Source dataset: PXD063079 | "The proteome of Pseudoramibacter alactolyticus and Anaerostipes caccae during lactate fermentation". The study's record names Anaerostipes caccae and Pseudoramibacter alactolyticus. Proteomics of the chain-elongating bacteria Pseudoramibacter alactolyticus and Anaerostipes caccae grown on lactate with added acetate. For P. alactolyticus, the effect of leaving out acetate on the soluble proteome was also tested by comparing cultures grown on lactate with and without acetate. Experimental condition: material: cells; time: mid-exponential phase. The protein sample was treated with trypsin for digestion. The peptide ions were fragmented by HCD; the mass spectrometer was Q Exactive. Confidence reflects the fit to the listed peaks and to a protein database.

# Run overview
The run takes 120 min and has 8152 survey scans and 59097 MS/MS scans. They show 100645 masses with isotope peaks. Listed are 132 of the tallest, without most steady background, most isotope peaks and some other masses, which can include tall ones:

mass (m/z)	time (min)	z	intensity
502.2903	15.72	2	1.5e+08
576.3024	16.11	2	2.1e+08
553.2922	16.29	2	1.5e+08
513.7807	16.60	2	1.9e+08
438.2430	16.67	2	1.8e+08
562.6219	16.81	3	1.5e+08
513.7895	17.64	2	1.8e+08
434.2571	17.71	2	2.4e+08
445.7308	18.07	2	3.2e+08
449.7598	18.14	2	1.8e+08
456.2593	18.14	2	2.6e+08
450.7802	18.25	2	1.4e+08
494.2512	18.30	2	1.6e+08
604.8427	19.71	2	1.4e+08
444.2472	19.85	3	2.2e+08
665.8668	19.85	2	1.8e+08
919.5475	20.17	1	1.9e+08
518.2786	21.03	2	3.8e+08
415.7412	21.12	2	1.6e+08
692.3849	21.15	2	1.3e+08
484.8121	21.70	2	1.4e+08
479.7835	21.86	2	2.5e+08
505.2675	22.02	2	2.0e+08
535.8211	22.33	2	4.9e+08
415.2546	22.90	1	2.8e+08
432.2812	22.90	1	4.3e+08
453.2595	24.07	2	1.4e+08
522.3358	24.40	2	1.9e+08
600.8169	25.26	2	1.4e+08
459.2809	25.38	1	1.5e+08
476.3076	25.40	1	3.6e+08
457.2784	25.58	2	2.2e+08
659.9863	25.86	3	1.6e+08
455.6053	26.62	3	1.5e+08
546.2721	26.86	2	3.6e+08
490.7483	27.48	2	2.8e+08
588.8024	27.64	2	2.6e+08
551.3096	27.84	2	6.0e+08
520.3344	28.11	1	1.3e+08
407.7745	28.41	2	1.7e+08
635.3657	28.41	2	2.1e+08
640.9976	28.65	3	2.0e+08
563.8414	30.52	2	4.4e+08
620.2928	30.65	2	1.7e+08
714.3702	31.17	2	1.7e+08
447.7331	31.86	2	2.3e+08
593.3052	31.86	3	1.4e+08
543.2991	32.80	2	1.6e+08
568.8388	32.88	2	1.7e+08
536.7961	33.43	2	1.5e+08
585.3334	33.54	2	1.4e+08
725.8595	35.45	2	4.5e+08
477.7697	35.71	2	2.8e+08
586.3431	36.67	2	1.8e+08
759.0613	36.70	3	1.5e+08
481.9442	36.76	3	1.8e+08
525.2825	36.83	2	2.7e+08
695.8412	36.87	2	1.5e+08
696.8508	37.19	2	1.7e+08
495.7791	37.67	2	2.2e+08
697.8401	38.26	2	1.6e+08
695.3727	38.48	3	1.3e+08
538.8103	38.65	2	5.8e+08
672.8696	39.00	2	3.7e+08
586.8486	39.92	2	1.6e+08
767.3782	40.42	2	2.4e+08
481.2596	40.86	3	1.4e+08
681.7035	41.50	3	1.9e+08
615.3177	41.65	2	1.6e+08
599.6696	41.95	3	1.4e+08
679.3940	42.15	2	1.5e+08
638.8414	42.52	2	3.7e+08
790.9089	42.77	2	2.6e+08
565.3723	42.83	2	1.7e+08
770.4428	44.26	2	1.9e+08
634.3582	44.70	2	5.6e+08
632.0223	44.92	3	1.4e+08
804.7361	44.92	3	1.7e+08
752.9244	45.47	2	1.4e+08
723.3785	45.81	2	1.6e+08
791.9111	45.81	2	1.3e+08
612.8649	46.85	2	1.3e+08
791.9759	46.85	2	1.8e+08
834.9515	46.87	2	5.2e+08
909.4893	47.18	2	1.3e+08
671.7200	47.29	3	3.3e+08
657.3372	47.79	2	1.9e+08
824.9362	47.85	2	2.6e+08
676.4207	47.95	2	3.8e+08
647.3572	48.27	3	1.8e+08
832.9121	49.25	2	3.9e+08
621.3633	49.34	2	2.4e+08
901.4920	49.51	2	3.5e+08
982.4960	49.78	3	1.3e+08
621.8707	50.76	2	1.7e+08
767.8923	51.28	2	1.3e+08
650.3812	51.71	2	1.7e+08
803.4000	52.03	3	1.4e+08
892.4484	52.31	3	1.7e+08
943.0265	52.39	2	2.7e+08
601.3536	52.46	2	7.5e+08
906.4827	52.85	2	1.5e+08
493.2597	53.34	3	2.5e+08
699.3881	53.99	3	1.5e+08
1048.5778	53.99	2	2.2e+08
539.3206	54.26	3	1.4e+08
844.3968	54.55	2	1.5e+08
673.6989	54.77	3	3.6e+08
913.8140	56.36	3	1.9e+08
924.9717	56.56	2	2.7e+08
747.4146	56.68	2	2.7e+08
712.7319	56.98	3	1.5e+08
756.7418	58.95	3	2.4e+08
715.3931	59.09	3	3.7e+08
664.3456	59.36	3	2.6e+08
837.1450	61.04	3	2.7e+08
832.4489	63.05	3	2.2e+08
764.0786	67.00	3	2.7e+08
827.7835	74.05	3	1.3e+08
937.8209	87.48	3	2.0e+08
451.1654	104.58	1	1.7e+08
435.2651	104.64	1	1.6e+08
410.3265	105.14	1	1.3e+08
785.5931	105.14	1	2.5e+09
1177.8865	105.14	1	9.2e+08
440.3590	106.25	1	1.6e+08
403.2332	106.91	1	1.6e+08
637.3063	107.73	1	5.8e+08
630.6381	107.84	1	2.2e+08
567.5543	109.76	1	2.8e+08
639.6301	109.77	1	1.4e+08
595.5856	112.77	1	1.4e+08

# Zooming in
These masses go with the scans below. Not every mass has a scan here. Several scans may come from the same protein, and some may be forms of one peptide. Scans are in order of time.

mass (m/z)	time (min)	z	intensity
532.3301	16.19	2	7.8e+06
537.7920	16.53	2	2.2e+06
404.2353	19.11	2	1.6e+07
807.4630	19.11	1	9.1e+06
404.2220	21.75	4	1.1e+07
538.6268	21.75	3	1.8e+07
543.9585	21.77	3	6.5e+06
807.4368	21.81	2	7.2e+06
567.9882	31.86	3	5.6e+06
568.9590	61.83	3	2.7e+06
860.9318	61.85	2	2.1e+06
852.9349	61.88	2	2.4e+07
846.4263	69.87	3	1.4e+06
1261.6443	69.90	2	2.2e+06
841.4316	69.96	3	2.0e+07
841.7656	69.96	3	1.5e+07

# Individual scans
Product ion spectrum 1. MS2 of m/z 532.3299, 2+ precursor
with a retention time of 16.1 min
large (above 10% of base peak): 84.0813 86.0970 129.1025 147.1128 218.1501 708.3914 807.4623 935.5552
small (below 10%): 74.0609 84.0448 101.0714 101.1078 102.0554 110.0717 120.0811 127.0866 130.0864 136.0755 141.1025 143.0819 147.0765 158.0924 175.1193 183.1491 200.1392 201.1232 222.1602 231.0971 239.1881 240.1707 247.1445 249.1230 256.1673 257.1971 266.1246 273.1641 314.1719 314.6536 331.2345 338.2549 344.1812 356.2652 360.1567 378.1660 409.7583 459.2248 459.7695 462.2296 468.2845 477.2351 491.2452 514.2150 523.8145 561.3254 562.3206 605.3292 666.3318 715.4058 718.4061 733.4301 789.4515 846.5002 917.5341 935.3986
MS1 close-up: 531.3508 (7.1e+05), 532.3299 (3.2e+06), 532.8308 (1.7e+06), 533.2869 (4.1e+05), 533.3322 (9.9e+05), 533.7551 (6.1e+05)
Leading candidate: KKVFTEIAK
How sure: high
Lower-ranked matches: none close
Annotated peaks: y1 = 147.1128, y2 = 218.1501, y3 = 331.2345, y5 = 561.3254, y6 = 708.3914, y7 = 807.4623, y8 = 935.5552, y8(2+) = 468.2845, b2 = 257.1971, b3 = 356.2652, b6 = 733.4301, b7 = 846.5002, y1-18 = 129.1025, y1-17 = 130.0864, y2-18 = 200.1392, y2-17 = 201.1232, y7-18 = 789.4515, y8-17(2+) = 459.7695, b2-18 = 239.1881, b2-17 = 240.1707, b3-18 = 338.2549, b6-18 = 715.4058, a1 = 101.1078, parent-17(2+) = 523.8145, internal-TE = 231.0971, internal-VF = 247.1445, internal-FT = 249.1230, internal-EIA = 314.1719, internal-TEI = 344.1812, internal-FTE-18 = 360.1567, internal-FTE = 378.1660, internal-VFTE = 477.2351, imm. T = 74.0609, imm. E-18 = 84.0448, imm. K-17 = 84.0813, imm. L/I = 86.0970, imm. E = 102.0554, imm. F = 120.0811

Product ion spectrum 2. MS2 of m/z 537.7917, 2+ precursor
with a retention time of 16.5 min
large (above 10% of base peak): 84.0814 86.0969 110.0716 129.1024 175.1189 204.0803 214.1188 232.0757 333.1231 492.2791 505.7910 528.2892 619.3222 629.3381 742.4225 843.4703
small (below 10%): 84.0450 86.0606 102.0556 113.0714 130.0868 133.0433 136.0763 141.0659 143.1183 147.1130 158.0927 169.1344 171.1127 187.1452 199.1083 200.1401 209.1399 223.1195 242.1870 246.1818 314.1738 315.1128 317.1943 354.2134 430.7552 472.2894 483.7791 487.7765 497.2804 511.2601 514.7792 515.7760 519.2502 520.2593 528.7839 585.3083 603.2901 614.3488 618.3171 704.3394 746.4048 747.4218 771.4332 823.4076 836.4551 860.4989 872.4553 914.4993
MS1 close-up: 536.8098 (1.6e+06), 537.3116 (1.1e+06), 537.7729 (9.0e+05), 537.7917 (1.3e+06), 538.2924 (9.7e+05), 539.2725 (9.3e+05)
Leading candidate: M[+15.9949]RGIETPVR
How sure: fairly high
Lower-ranked matches: none close
Annotated peaks: y1 = 175.1189, y4 = 472.2894, y7 = 771.4332, b5 = 603.2901, b6 = 704.3394, y1-17 = 158.0927, y3-17 = 354.2134, parent-64(2+) = 505.7910, parent-18(2+) = 528.7839, imm. E-18 = 84.0450, imm. L/I = 86.0969, imm. E = 102.0556

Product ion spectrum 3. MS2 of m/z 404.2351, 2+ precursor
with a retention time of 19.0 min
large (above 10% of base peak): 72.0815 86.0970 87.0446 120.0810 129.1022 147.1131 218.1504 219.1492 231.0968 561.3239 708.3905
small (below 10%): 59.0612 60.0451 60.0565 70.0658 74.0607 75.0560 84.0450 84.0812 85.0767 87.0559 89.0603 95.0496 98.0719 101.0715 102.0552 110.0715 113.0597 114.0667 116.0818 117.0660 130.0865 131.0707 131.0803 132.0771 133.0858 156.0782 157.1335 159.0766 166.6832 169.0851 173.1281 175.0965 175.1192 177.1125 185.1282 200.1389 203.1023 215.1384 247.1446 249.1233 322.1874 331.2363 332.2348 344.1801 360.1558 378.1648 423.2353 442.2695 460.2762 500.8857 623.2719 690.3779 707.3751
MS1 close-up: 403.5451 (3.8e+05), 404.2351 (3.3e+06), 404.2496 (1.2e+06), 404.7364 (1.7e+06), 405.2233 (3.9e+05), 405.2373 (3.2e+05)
Compared with scan 1, this peptide measures about 256.19 Da lighter. Recurring here: that scan's y1, y2, y3, y5 and y6.
Leading candidate: VFTEIAK
How sure: high
Lower-ranked matches: none close
Annotated peaks: y1 = 147.1131, y2 = 218.1504, y3 = 331.2363, y4 = 460.2762, y5 = 561.3239, y6 = 708.3905, b2 = 247.1446, y1-18 = 129.1022, y1-17 = 130.0865, y2-18 = 200.1389, y4-18 = 442.2695, y6-18 = 690.3779, a2 = 219.1492, internal-IA-28 = 157.1335, internal-IA = 185.1282, internal-TE-28 = 203.1023, internal-TE = 231.0968, internal-FT = 249.1233, internal-TEI = 344.1801, internal-FTE-18 = 360.1558, internal-FTE = 378.1648, imm. V = 72.0815, imm. T = 74.0607, imm. E-18 = 84.0450, imm. K-17 = 84.0812, imm. L/I = 86.0970, imm. E = 102.0552, imm. F = 120.0810

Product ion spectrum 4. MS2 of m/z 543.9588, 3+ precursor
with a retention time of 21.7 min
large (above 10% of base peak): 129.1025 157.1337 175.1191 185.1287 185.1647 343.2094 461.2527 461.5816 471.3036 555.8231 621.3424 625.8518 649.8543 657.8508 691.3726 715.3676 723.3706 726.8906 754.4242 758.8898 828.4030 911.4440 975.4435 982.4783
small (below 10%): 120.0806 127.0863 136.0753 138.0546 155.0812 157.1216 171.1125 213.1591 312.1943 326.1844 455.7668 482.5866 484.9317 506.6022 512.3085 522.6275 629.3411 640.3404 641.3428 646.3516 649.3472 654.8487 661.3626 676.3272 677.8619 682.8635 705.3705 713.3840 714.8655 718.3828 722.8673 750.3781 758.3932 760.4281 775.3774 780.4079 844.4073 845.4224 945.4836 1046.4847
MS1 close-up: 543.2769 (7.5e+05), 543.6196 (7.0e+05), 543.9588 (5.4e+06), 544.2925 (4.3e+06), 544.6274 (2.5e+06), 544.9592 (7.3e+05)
Leading candidate: LAM[+15.9949]GMSLRPADKPAR
How sure: low
Lower-ranked matches: LAMGM[+15.9949]SLRPADKPAR (low)
Annotated peaks, taking the likeliest candidate: y1 = 175.1191, y3 = 343.2094, y4 = 471.3036, y7 = 754.4242, y8(2+) = 455.7668, y9(2+) = 512.3085, y10(2+) = 555.8231, y11(2+) = 621.3424, y12(2+) = 649.8543, y13(2+) = 723.3706, y13(3+) = 482.5866, y14(2+) = 758.8898, b2 = 185.1287, y3-17 = 326.1844, y6-17 = 640.3404, y12-17(2+) = 641.3428, y13-64(2+) = 691.3726, y13-17(2+) = 714.8655, y14-64(2+) = 726.8906, y14-17(2+) = 750.3781, a2 = 157.1337, parent-64(3+) = 522.6275, y13-17(2+) 13C = 715.3676

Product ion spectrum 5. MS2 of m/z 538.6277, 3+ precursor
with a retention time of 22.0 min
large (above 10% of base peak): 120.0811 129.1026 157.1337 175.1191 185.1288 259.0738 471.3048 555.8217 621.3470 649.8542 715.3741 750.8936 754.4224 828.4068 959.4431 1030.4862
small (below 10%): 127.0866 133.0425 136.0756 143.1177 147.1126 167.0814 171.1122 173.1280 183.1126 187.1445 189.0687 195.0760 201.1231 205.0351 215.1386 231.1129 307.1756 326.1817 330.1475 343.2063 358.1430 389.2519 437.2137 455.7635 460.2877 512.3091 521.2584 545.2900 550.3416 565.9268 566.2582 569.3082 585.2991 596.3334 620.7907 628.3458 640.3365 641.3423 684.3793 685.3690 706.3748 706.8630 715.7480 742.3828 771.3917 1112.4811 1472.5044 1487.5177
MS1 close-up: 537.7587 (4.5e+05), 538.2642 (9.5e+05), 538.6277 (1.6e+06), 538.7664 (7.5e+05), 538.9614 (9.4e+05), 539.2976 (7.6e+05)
Leading candidate: LAMGMSLRPADKPAR
How sure: high
Lower-ranked matches: none close
Annotated peaks: y1 = 175.1191, y3 = 343.2063, y4 = 471.3048, y7 = 754.4224, y8(2+) = 455.7635, y9(2+) = 512.3091, y10(2+) = 555.8217, y11(2+) = 621.3470, y12(2+) = 649.8542, y13(2+) = 715.3741, y14(2+) = 750.8936, b2 = 185.1288, y3-17 = 326.1817, y5-17 = 569.3082, y6-17 = 640.3365, y12-17(2+) = 641.3423, y13-18(2+) = 706.3748, y13-17(2+) = 706.8630, y14-17(2+) = 742.3828, a2 = 157.1337, internal-SL-28 = 173.1280, internal-SL-18 = 183.1126, internal-MG = 189.0687, internal-SL = 201.1231

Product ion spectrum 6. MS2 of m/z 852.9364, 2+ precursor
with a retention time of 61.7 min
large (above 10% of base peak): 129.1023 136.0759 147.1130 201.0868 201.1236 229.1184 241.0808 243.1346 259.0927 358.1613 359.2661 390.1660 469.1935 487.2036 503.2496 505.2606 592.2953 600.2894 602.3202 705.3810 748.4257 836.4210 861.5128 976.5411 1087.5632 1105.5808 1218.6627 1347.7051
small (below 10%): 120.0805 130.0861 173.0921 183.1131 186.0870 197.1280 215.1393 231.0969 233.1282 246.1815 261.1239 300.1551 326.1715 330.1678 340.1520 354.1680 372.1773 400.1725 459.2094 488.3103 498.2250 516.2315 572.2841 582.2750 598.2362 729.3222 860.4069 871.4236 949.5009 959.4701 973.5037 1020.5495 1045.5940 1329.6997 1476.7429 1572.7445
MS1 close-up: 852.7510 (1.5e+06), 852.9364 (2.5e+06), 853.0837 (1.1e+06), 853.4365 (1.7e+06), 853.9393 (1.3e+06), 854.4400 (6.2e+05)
Leading candidate: DLEEIEDLPYELVK
How sure: high
Lower-ranked matches: none close
Annotated peaks: y1 = 147.1130, y2 = 246.1815, y3 = 359.2661, y4 = 488.3103, y6 = 748.4257, y7 = 861.5128, y8 = 976.5411, y9 = 1105.5808, y10 = 1218.6627, y11 = 1347.7051, y12 = 1476.7429, b2 = 229.1184, b3 = 358.1613, b4 = 487.2036, b5 = 600.2894, y1-18 = 129.1023, y1-17 = 130.0861, y9-18 = 1087.5632, y11-18 = 1329.6997, b3-18 = 340.1520, b4-18 = 469.1935, b5-18 = 582.2750, a2 = 201.1236, a3 = 330.1678, a4 = 459.2094, internal-LE-28 = 215.1393, internal-EE-28 = 231.0969, internal-PY-28 = 233.1282, internal-EE-18 = 241.0808, internal-LE = 243.1346, internal-EE = 259.0927, internal-PY = 261.1239, internal-DLP = 326.1715, internal-LEE-18 = 354.1680, internal-LEE = 372.1773, internal-PYE = 390.1660, internal-LPYE = 503.2496, internal-PYELV = 602.3202, imm. Y = 136.0759

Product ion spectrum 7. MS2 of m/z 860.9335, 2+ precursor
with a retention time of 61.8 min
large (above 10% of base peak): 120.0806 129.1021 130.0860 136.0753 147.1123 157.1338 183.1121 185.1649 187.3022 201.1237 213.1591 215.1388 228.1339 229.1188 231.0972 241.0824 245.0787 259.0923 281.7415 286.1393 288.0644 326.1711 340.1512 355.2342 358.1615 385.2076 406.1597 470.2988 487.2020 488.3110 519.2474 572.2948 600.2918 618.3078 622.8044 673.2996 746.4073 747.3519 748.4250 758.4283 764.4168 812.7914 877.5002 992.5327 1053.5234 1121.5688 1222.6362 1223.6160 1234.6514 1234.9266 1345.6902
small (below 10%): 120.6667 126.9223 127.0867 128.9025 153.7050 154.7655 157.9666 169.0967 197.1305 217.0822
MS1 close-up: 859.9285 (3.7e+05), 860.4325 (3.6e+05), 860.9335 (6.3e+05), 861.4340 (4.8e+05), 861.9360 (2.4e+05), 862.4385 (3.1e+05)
Compared with scan 6, the neutral mass is about 15.99 Da heavier. The peaks in common include that scan's b2, b3, b4, b5, y1 and y4. Moved by the same mass: scan 6's y6 to 764.4168, y7 to 877.5002, y8 to 992.5327, y9 to 1121.5688, y10 to 1234.6514.
Leading candidate: DLEEIEDLP[+15.9949]YELVK
How sure: medium
Lower-ranked matches: none close
Annotated peaks: y1 = 147.1123, y4 = 488.3110, y6 = 764.4168, y7 = 877.5002, y8 = 992.5327, y9 = 1121.5688, y10 = 1234.6514, b2 = 229.1188, b3 = 358.1615, b4 = 487.2020, b5 = 600.2918, y1-18 = 129.1021, y1-17 = 130.0860, y4-18 = 470.2988, y6-18 = 746.4073, y11-18 = 1345.6902, b3-18 = 340.1512, a2 = 201.1237, a5 = 572.2948, internal-LV-28 = 185.1649, internal-LV = 213.1591, internal-EE-28 = 231.0972, internal-EE-18 = 241.0824, internal-EE = 259.0923, internal-P[+15.9949]YE = 406.1597, internal-LP[+15.9949]YE = 519.2474, internal-P[+15.9949]YELV = 618.3078, imm. Y = 136.0753

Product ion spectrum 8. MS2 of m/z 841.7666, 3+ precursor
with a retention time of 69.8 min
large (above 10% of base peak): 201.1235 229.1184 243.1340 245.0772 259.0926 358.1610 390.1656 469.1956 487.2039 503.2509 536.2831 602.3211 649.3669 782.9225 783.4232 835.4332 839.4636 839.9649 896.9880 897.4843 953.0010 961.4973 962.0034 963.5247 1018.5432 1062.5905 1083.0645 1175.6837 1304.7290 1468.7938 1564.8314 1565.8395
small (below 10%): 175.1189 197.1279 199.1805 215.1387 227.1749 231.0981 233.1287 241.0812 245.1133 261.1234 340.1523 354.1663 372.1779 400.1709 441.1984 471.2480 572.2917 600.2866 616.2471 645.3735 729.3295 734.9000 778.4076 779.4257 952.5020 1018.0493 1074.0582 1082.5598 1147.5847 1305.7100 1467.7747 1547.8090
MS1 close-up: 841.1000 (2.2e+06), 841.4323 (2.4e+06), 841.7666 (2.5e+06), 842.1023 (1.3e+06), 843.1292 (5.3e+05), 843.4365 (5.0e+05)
Leading candidate: DLEEIEDLPYELVKGELPTYR with an M+2 precursor
How sure: high
Lower-ranked matches: none close
Annotated peaks: y1 = 175.1189, y4 = 536.2831, y5 = 649.3669, y6 = 778.4076, y7 = 835.4332, y8 = 963.5247, y9 = 1062.5905, y10 = 1175.6837, y11 = 1304.7290, y12 = 1467.7747, y13 = 1564.8314, y13(2+) = 782.9225, y14(2+) = 839.4636, y16(2+) = 961.4973, y17(2+) = 1018.0493, y18(2+) = 1082.5598, b2 = 229.1184, b3 = 358.1610, b4 = 487.2039, b5 = 600.2866, b6 = 729.3295, y13-17 = 1547.8090, y16-18(2+) = 952.5020, y18-17(2+) = 1074.0582, b3-18 = 340.1523, b4-18 = 469.1956, a2 = 201.1235, a5 = 572.2917, internal-LE-28 = 215.1387, internal-EE-28 = 231.0981, internal-PY-28 = 233.1287, internal-EE-18 = 241.0812, internal-LE = 243.1340, internal-ED = 245.0772, internal-EE = 259.0926, internal-PY = 261.1234, internal-LEE-18 = 354.1663, internal-LEE = 372.1779, internal-PYE = 390.1656, internal-IEDL = 471.2480, internal-LPYE = 503.2509, internal-PYELV = 602.3211, y13(2+) 13C = 783.4232, y14(2+) 13C = 839.9649, y16-18(2+) 13C = 953.0010, y16(2+) 13C = 962.0034, y17(2+) 13C = 1018.5432, y18(2+) 13C = 1083.0645, y13 13C = 1565.8395

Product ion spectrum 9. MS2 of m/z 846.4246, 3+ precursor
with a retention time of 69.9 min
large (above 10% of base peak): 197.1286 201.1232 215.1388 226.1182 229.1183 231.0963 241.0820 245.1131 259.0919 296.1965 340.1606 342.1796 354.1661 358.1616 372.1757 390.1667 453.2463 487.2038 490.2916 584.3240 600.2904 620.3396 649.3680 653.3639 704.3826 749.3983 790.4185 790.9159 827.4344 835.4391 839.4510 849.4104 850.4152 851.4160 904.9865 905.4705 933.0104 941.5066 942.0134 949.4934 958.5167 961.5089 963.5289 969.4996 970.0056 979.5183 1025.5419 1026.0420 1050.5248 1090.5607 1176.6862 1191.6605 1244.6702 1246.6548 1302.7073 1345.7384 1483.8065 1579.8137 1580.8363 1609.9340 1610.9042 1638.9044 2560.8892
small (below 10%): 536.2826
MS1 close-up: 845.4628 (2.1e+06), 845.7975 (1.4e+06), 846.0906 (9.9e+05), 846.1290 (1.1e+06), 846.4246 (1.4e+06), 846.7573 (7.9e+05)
Leading candidate: unidentified

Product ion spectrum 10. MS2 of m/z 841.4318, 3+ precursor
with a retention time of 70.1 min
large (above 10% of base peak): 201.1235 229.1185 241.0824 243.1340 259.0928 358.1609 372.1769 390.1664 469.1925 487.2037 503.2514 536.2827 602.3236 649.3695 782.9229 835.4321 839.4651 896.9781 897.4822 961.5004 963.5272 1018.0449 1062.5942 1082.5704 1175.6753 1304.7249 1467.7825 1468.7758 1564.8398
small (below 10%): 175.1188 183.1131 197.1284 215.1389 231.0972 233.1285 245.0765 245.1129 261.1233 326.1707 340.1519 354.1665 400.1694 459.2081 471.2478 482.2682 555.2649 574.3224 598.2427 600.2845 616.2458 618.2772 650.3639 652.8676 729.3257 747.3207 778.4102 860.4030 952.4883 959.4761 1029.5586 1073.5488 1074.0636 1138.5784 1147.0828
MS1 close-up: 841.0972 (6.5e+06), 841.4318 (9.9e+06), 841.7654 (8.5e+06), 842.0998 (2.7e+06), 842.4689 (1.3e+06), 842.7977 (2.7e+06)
Leading candidate: DLEEIEDLPYELVKGELPTYR with an M+1 precursor
How sure: high
Lower-ranked matches: none close
Annotated peaks: y1 = 175.1188, y4 = 536.2827, y5 = 649.3695, y6 = 778.4102, y7 = 835.4321, y8 = 963.5272, y8(2+) = 482.2682, y9 = 1062.5942, y10 = 1175.6753, y11 = 1304.7249, y11(2+) = 652.8676, y12 = 1467.7825, y13 = 1564.8398, y13(2+) = 782.9229, y14(2+) = 839.4651, y15(2+) = 896.9781, y16(2+) = 961.5004, y17(2+) = 1018.0449, y18(2+) = 1082.5704, y19(2+) = 1147.0828, b2 = 229.1185, b3 = 358.1609, b4 = 487.2037, b5 = 600.2845, b6 = 729.3257, y16-18(2+) = 952.4883, y18-18(2+) = 1073.5488, y19-17(2+) = 1138.5784, b3-18 = 340.1519, b4-18 = 469.1925, a2 = 201.1235, a4 = 459.2081, internal-LE-28 = 215.1389, internal-EE-28 = 231.0972, internal-PY-28 = 233.1285, internal-EE-18 = 241.0824, internal-LE = 243.1340, internal-ED = 245.0765, internal-EE = 259.0928, internal-PY = 261.1233, internal-DLP = 326.1707, internal-LEE-18 = 354.1665, internal-LEE = 372.1769, internal-PYE = 390.1664, internal-IEDL = 471.2478, internal-LPYE = 503.2514, internal-PYELV = 602.3236, y15(2+) 13C = 897.4822, y12 13C = 1468.7758

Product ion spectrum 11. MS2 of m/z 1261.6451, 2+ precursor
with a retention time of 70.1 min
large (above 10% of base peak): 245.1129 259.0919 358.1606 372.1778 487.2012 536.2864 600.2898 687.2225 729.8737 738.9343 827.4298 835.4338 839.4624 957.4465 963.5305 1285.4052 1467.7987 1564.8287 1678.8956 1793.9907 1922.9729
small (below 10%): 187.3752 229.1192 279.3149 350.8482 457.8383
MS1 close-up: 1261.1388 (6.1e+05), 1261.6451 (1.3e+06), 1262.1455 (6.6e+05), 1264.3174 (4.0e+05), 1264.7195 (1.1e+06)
Leading candidate: DLEEIEDLPYELVKGELPTYR with an M+1 precursor
How sure: high
Lower-ranked matches: none close
Annotated peaks: y4 = 536.2864, y7 = 835.4338, y8 = 963.5305, y12 = 1467.7987, y13 = 1564.8287, y14(2+) = 839.4624, b2 = 229.1192, b3 = 358.1606, b4 = 487.2012, b5 = 600.2898, b8 = 957.4465, internal-EE = 259.0919, internal-LEE = 372.1778

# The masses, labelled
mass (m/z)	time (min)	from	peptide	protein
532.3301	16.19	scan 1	KKVFTEIAK	4Fe-4S binding domain protein (B0MJ46)
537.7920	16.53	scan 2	M[+15.9949]RGIETPVR	4Fe-4S binding domain protein (B0MJ46)
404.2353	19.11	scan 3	VFTEIAK	4Fe-4S binding domain protein (B0MJ46)
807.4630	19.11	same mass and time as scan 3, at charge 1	VFTEIAK	4Fe-4S binding domain protein (B0MJ46)
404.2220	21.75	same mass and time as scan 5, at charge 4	LAMGMSLRPADKPAR	4Fe-4S binding domain protein (B0MJ46)
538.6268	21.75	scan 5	LAMGMSLRPADKPAR	4Fe-4S binding domain protein (B0MJ46)
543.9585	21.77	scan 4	LAM[+15.9949]GMSLRPADKPAR (site uncertain)	4Fe-4S binding domain protein (B0MJ46)
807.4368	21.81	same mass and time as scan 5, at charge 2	LAMGMSLRPADKPAR	4Fe-4S binding domain protein (B0MJ46)
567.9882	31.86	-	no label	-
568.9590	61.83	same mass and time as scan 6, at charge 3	DLEEIEDLPYELVK	4Fe-4S binding domain protein (B0MJ46)
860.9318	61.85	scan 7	DLEEIEDLP[+15.9949]YELVK (uncertain)	4Fe-4S binding domain protein (B0MJ46), if the peptide is right
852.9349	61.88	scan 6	DLEEIEDLPYELVK	4Fe-4S binding domain protein (B0MJ46)
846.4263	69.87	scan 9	no label	-
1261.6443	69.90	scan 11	DLEEIEDLPYELVKGELPTYR with an M+1 precursor	4Fe-4S binding domain protein (B0MJ46)
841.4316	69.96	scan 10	DLEEIEDLPYELVKGELPTYR with an M+1 precursor	4Fe-4S binding domain protein (B0MJ46)
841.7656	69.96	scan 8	DLEEIEDLPYELVKGELPTYR with an M+2 precursor	4Fe-4S binding domain protein (B0MJ46)

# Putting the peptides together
- Scans 1, 2, 3, 4, 5, 6, 8, 10 and 11: 6 peptides of 4Fe-4S binding domain protein (ANACAC_03651, B0MJ46, Anaerostipes caccae). These scans cover residues 1-9, 13-21, 28-48 and 64-78 of its 495 residues. Scan 7 may belong here too.